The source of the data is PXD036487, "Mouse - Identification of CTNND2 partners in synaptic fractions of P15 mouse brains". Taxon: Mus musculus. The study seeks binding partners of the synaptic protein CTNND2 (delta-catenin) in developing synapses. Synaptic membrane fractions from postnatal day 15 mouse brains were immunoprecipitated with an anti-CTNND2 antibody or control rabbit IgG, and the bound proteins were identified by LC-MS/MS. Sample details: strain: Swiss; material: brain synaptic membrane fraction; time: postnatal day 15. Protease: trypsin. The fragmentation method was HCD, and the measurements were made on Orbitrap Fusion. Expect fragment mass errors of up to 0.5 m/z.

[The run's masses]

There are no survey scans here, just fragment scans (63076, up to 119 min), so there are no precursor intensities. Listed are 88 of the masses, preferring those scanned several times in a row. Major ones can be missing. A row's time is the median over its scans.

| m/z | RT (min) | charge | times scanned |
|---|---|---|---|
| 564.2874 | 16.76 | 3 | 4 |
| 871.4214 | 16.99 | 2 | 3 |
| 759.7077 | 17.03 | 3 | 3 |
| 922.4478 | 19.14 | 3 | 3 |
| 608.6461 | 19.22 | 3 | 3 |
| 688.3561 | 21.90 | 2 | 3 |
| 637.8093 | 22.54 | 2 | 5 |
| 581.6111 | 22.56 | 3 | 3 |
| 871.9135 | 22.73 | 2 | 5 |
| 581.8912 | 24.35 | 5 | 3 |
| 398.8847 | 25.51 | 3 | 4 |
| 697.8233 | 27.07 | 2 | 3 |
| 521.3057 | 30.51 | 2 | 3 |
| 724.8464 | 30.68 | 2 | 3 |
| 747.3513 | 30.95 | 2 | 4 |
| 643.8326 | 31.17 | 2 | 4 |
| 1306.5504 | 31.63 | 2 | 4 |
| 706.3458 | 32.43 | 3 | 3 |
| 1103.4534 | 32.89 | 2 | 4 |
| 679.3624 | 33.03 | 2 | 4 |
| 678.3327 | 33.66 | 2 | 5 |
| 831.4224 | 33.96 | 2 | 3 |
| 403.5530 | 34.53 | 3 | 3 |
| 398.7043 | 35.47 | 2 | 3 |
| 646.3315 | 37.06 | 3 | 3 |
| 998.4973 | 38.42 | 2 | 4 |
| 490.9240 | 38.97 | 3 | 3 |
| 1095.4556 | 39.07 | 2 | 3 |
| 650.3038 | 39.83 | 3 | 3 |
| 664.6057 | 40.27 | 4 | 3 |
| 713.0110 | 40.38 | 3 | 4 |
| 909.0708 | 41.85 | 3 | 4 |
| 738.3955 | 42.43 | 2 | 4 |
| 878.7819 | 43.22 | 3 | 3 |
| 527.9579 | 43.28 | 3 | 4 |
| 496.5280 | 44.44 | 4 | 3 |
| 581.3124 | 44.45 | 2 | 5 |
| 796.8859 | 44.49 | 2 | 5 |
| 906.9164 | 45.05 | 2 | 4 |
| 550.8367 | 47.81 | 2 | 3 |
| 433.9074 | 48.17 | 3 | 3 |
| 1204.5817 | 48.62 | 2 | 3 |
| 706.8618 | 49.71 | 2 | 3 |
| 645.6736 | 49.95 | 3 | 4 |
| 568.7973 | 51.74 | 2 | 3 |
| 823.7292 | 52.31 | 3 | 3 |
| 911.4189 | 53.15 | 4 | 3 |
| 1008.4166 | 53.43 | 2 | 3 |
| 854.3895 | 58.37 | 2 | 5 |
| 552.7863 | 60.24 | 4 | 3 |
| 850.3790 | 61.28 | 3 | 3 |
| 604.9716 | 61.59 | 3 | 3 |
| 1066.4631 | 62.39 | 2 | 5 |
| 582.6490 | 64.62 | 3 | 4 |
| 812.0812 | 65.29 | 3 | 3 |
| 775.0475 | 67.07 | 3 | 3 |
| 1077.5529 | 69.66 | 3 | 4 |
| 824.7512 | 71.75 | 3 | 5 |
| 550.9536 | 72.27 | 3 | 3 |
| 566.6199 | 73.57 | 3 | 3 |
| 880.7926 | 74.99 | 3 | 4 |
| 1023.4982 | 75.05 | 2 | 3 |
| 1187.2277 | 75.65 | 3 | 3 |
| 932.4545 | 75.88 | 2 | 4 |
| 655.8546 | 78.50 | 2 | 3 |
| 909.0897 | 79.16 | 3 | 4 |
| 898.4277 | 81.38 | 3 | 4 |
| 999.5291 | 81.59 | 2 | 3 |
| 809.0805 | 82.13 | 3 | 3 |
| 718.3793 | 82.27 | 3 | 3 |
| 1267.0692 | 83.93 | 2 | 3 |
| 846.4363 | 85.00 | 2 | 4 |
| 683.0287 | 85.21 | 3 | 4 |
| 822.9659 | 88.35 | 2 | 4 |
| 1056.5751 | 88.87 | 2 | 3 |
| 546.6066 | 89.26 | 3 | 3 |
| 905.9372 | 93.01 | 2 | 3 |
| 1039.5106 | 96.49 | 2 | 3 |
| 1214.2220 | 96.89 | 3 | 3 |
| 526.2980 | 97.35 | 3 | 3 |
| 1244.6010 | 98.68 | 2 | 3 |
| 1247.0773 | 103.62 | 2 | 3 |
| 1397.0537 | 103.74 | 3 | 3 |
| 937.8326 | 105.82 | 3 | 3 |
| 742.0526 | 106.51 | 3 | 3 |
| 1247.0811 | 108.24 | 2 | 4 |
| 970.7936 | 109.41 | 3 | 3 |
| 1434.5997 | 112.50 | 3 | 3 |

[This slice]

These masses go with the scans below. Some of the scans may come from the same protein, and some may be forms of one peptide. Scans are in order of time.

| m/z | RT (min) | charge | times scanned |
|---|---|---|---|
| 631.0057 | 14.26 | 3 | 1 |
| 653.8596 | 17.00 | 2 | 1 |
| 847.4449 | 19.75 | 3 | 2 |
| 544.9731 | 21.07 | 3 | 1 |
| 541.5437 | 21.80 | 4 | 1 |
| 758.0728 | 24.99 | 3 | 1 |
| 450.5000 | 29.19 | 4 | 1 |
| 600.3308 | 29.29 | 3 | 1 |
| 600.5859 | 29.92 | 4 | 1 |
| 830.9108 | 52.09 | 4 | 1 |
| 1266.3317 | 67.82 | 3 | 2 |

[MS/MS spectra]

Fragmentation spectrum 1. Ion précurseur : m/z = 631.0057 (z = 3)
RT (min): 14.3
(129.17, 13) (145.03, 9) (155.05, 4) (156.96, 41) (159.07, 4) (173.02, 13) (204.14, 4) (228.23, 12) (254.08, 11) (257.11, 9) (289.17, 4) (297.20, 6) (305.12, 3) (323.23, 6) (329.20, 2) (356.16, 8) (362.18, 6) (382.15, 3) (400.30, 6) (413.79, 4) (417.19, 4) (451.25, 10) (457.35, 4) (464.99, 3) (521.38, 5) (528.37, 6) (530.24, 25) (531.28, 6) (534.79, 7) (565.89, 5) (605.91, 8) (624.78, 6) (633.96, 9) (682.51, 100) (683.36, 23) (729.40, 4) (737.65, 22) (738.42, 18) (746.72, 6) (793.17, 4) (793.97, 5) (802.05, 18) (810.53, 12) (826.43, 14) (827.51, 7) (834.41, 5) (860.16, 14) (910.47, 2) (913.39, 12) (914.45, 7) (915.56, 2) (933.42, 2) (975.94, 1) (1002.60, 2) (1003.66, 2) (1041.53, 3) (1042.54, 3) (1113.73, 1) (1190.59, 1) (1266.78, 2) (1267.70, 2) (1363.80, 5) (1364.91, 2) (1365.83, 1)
Peak identities:
ion	m/z
a2	145.03
b2-H2O	155.05
b2	173.02
y2	204.14
b3-H2O	254.08
y3	305.12
y4	362.18
b4-H2O	382.15
b4	400.30
y9²⁺	413.79
y10²⁺	457.35
y11²⁺	521.38
b5	528.37
y6	530.24
y6 M+1	531.28
y14²⁺	633.96
y15²⁺	682.51
y8	729.40
y16-H2O²⁺ or y16-NH3²⁺	737.65
b17²⁺	793.97
y17²⁺	810.53
y9	826.43
y9 M+1	827.51
y18²⁺	860.16
y10	913.39
y10 M+1	914.45
y11	1041.53
y15	1363.80
y15 M+1	1364.91
Best hit: ATVQQPGPAKSPAQPAGTGK
Confidence: 99%

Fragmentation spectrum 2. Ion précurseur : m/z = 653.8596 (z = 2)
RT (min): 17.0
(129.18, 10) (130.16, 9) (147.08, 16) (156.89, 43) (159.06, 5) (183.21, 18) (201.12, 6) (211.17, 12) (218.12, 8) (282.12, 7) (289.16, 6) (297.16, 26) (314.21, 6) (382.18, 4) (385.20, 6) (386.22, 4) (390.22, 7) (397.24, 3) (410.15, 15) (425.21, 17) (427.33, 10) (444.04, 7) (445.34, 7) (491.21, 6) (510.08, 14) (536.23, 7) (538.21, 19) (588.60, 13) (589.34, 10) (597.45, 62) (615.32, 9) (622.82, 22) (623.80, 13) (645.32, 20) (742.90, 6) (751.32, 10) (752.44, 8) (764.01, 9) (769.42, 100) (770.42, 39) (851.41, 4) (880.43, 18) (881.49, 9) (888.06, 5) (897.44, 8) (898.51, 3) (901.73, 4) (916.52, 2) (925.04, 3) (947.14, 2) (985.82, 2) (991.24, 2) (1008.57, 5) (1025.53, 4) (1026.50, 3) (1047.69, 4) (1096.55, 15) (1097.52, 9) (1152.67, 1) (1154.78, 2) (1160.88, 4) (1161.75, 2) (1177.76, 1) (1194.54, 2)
Peak identities:
ion	m/z
y1	147.08
a2	183.21
y2-NH3	201.12
b2	211.17
y2	218.12
b3	282.12
y3	289.16
a4	382.18
y8²⁺	385.20
y4	390.22
b4	410.15
b5	538.21
y12²⁺	597.45
y6	615.32
y8-H2O	751.32
y8	769.42
y8 M+1	770.42
y9-NH3	880.43
y9-NH3 M+1	881.49
y9	897.44
y9 M+1	898.51
y10-NH3	1008.57
y10	1025.53
y10 M+1	1026.50
y11	1096.55
y11 M+1	1097.52
Best hit: LPAQQPGPQTAAK
Confidence: 99%

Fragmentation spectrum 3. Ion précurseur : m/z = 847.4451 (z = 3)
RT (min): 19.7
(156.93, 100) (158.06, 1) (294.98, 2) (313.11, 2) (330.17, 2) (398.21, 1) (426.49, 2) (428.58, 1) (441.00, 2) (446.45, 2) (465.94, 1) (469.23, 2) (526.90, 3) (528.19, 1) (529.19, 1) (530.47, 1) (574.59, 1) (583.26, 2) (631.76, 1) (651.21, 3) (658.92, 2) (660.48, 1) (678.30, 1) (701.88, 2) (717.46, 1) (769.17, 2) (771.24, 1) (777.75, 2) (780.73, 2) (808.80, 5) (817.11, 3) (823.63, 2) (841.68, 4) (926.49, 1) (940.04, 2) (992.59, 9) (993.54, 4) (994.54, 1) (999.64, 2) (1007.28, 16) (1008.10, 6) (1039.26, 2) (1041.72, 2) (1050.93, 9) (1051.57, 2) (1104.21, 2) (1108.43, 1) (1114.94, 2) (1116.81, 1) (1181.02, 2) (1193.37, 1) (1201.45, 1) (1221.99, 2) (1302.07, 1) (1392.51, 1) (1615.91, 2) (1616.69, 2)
Peak identities:
ion	m/z
a2	156.93
b3	313.11
y5	469.23
y16²⁺	808.80
b16²⁺	823.63
precursor-H2O³⁺	841.68
y10	992.59
y10 M+1	993.54
y20²⁺	1007.28
y21-H2O²⁺	1041.72
y21²⁺	1050.93
y22²⁺	1114.94
y24²⁺	1221.99
y16	1615.91
Best hit: PSQQSPAQTPAQQAKPVAQQPGPAK
Confidence: 90%

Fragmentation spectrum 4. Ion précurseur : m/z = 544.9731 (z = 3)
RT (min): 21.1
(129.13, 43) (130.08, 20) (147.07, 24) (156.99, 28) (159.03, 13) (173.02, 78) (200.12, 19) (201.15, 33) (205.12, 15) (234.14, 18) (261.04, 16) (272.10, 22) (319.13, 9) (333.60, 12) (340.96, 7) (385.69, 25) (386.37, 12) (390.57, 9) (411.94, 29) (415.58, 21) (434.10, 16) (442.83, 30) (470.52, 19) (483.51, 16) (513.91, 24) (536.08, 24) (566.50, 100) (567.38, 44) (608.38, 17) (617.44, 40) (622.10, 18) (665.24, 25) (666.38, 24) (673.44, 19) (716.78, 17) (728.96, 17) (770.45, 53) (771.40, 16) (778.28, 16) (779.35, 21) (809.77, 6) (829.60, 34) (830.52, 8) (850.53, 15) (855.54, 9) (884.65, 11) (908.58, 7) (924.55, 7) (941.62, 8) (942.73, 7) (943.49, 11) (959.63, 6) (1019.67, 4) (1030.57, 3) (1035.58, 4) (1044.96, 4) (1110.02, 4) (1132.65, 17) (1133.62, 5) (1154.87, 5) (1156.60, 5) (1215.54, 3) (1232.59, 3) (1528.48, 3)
Peak identities:
ion	m/z
y1-H2O	129.13
y1	147.07
a2	173.02
y2-H2O	200.12
b2	201.15
b3	272.10
b9-H2O²⁺ or y13³⁺	411.94
y6 or y12²⁺	566.50
y13-H2O²⁺	608.38
y13²⁺	617.44
y7	665.24
y15²⁺	716.78
y9	850.53
y11	1035.58
y12	1132.65
y12 M+1	1133.62
y13-H2O	1215.54
Best hit: SLAQTPGQGKVPPGPAK
Confidence: 99%

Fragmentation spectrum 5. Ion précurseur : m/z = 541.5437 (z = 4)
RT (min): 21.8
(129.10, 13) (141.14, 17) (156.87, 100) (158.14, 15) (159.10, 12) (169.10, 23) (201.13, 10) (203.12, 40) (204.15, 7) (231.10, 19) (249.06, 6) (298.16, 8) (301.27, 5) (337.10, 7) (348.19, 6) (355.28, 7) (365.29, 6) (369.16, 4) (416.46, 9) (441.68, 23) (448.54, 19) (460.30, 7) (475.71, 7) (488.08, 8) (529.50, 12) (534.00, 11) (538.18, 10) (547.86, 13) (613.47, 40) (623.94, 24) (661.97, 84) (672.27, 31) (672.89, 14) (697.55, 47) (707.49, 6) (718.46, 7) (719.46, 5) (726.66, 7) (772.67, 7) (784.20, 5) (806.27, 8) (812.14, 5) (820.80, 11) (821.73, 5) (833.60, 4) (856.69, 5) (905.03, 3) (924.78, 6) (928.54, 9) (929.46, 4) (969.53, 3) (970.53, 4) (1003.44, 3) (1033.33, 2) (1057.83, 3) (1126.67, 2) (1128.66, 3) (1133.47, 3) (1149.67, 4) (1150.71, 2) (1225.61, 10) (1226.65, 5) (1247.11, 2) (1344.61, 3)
Peak identities:
ion	m/z
y1-H2O	129.10
b2-H2O	141.14
y2-NH3	201.13
y5²⁺	249.06
y7²⁺	348.19
y12³⁺	416.46
y13³⁺	448.54
y12²⁺	623.94
y13²⁺	672.27
y15²⁺	772.67
y16²⁺	820.80
y17²⁺	856.69
y11	1149.67
y11 M+1	1150.71
Best hit: ASPVPAPAEPPPQKTPTAAHAK
Confidence: 99%

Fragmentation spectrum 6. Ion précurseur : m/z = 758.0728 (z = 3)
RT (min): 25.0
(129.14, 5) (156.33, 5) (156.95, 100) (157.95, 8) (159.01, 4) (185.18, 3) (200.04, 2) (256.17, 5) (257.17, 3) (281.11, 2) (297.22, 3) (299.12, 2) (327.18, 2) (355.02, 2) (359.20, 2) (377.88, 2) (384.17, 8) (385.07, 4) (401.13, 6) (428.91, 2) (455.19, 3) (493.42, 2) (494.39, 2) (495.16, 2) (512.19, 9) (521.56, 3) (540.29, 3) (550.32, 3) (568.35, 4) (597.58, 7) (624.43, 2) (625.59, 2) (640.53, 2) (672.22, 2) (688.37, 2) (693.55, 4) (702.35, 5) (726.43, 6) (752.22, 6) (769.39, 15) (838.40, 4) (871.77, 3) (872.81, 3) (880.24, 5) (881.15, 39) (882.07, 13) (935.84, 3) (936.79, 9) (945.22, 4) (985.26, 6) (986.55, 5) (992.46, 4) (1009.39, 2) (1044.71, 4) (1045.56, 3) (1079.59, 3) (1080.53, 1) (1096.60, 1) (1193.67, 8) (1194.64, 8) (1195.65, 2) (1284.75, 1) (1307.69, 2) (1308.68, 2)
Peak identities:
ion	m/z
a2	156.95
b2	185.18
b3	256.17
b4	384.17
b5-NH3	495.16
b5	512.19
b14²⁺	688.37
y8	769.39
b9	838.40
y18²⁺	881.15
y19²⁺	945.22
b20²⁺	992.46
y21²⁺	1044.71
b11	1079.59
b11 M+1	1080.53
y11	1096.60
y12	1193.67
Best hit: SPAQQPGTAKLPAQQPGPQTAAK
Confidence: 99%

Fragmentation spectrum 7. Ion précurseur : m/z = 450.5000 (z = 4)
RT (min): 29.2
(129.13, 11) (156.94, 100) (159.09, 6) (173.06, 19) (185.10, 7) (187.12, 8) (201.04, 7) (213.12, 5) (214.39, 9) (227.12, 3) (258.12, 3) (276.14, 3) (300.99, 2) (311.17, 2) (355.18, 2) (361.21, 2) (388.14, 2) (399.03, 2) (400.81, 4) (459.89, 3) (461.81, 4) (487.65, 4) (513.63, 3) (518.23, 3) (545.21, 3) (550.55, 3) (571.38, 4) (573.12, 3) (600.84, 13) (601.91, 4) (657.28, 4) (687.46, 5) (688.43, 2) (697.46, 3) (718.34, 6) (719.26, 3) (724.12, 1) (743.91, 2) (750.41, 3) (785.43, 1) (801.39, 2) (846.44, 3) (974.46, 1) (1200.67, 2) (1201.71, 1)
Peak identities:
ion	m/z
y1-H2O	129.13
a2	173.06
b2	201.04
y2-H2O	258.12
y2	276.14
y5²⁺	311.17
y8²⁺	487.65
y10²⁺	600.84
y11²⁺	657.28
y6	718.34
y6 M+1	719.26
y13²⁺	750.41
y7	846.44
y8	974.46
y10	1200.67
y10 M+1	1201.71
Best hit: SLVSVLPEKKPSEEEK
Confidence: 99%

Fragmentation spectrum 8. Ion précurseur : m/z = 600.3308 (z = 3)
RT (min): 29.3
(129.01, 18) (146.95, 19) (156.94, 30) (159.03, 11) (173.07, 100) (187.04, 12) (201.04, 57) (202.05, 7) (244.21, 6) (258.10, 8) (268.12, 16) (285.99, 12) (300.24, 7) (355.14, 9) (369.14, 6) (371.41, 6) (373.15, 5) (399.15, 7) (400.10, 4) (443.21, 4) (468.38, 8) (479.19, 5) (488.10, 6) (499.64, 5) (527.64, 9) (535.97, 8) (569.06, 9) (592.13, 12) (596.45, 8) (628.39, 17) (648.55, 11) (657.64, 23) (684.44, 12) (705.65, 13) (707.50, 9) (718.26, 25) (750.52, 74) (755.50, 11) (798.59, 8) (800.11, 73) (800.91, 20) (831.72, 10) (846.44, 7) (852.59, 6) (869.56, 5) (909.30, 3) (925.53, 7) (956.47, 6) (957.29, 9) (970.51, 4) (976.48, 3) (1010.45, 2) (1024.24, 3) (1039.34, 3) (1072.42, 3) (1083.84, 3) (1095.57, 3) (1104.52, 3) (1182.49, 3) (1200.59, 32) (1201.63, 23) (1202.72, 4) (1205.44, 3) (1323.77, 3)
Same neutral mass as scan 7, at another charge and at about the same time. The peaks in common include that scan's b2, y6, y7, y10, y11²⁺ and y13²⁺.
Peak identities:
ion	m/z
y1-H2O	129.01
y1	146.95
a2	173.07
b2	201.04
y2-H2O	258.10
b3	300.24
b4-H2O	369.14
y11-H2O²⁺	648.55
y11²⁺	657.64
y6	718.26
y13²⁺	750.52
y14²⁺	800.11
y7	846.44
y8-H2O	956.47
y10-H2O	1182.49
y10	1200.59
y10 M+1	1201.63
Best hit: SLVSVLPEKKPSEEEK
Confidence: 99%

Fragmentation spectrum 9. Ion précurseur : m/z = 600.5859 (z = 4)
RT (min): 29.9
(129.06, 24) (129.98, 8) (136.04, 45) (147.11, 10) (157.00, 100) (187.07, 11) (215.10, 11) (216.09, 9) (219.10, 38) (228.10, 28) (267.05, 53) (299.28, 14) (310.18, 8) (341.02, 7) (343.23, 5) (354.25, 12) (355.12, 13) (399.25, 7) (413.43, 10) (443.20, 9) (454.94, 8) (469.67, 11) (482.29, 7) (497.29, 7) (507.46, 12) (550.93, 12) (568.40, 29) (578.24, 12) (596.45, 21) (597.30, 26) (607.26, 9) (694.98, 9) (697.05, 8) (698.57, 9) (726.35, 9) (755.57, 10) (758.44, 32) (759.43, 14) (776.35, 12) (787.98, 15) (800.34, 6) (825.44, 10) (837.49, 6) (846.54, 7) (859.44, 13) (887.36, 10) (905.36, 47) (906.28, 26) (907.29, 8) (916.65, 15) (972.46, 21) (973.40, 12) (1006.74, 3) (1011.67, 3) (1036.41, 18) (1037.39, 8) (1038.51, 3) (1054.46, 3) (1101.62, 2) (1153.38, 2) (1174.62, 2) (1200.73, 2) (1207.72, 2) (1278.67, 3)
Peak identities:
ion	m/z
y1-H2O	129.06
y1	147.11
b3²⁺	157.00
b5²⁺	228.10
y5²⁺	299.28
y3-H2O	354.25
y3-NH3	355.12
y7²⁺	413.43
y13³⁺	469.67
y4-H2O	482.29
b6	568.40
y5	597.30
b14²⁺ or y13-H2O²⁺	694.98
y6	726.35
b8-H2O	776.35
b16²⁺	787.98
y7	825.44
b17²⁺	837.49
b9-NH3	905.36
b9-NH3 M+1	906.28
y17²⁺	916.65
y9	1011.67
b12-H2O	1174.62
y11	1207.72
y12	1278.67
Best hit: KPSAALPEQAKAPVADVEPKQPK
Confidence: 99%

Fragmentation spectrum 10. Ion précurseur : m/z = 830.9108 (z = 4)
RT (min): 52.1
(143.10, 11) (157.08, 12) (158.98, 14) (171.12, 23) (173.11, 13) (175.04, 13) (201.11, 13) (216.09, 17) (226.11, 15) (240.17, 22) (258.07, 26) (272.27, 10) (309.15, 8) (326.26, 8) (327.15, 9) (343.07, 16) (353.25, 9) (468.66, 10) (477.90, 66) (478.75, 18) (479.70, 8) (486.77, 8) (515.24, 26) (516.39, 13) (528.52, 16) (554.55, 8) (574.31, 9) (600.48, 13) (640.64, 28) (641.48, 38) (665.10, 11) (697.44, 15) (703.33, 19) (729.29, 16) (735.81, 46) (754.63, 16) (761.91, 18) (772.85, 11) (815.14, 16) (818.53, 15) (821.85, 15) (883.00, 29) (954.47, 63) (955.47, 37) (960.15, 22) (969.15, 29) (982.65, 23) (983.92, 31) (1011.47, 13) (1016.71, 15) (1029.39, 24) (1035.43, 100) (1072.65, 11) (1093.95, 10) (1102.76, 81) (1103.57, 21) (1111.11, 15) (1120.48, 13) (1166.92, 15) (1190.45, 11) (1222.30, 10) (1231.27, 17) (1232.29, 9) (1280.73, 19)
Peak identities:
ion	m/z
a2	143.10
y1-H2O	157.08
b2	171.12
y1	175.04
b3-H2O	240.17
b3	258.07
b4-H2O	353.25
y8²⁺	477.90
y4	515.24
a8 or y19³⁺	703.33
y6	729.29
y20³⁺	735.81
y24³⁺	883.00
y8	954.47
y8 M+1	955.47
y27³⁺	983.92
y20²⁺	1102.76
y12	1280.73
Best hit: VASLACEGEQQPDTRPEDLPGATPQTLPKDR isolated at M+1
Confidence: 95%

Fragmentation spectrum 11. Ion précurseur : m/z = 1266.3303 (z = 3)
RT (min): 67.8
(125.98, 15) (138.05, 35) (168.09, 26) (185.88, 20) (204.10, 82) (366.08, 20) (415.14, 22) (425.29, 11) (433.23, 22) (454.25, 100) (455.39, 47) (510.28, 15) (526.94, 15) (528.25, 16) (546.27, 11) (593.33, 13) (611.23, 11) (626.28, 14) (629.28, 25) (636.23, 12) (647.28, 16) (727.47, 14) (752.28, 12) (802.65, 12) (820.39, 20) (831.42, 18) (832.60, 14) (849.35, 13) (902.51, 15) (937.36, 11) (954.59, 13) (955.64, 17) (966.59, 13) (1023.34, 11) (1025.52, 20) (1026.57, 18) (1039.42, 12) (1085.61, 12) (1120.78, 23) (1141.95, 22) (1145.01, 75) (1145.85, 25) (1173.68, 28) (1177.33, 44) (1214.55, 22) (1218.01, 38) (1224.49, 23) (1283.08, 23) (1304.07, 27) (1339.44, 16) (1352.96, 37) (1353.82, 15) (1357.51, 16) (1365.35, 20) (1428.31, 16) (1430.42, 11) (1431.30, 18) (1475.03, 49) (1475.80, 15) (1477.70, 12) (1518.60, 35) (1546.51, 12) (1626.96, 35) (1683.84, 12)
Peak identities:
ion	m/z
b4-H2O	415.14
b4	433.23
y4	454.25
b5-H2O	528.25
b5	546.27
y6	626.28
b6-H2O	629.28
b6	647.28
y7	727.47
b8-H2O	831.42
b8	849.35
y9	954.59
y10	1025.52
y12	1224.49
y26²⁺	1304.07
y27²⁺	1339.44
y13	1352.96
y13 M+1	1353.82
y30²⁺	1475.03
y31²⁺	1518.60
Best hit: TTETLTDSPSSAAATSKPAILSSQVQAQAQVTTAPPLK
Confidence: 90%

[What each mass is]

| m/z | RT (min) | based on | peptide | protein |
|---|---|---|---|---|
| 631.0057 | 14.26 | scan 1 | ATVQQPGPAKSPAQPAGTGK | Pclo |
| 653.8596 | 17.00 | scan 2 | LPAQQPGPQTAAK | Pclo |
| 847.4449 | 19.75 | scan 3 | PSQQSPAQTPAQQAKPVAQQPGPAK | Pclo |
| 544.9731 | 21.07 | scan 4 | SLAQTPGQGKVPPGPAK | Pclo |
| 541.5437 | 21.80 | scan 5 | ASPVPAPAEPPPQKTPTAAHAK | Pclo |
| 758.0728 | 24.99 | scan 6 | SPAQQPGTAKLPAQQPGPQTAAK | Pclo |
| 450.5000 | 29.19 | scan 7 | SLVSVLPEKKPSEEEK | Pclo |
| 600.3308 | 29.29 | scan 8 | SLVSVLPEKKPSEEEK | Pclo |
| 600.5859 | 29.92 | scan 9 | KPSAALPEQAKAPVADVEPKQPK | Pclo |
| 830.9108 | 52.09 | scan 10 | VASLACEGEQQPDTRPEDLPGATPQTLPKDR isolated at M+1 | Pclo |
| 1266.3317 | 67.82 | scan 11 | TTETLTDSPSSAAATSKPAILSSQVQAQAQVTTAPPLK | Pclo |

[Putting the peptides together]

- Scans 1, 2, 3, 4, 5, 6, 7, 8, 9, 10 and 11: 10 peptides of Protein piccolo (Pclo, Q9QYX7). These scans cover residues 254-298, 328-367, 679-739, 1072-1093, 1138-1153 and 1217-1247 of its 5068 residues.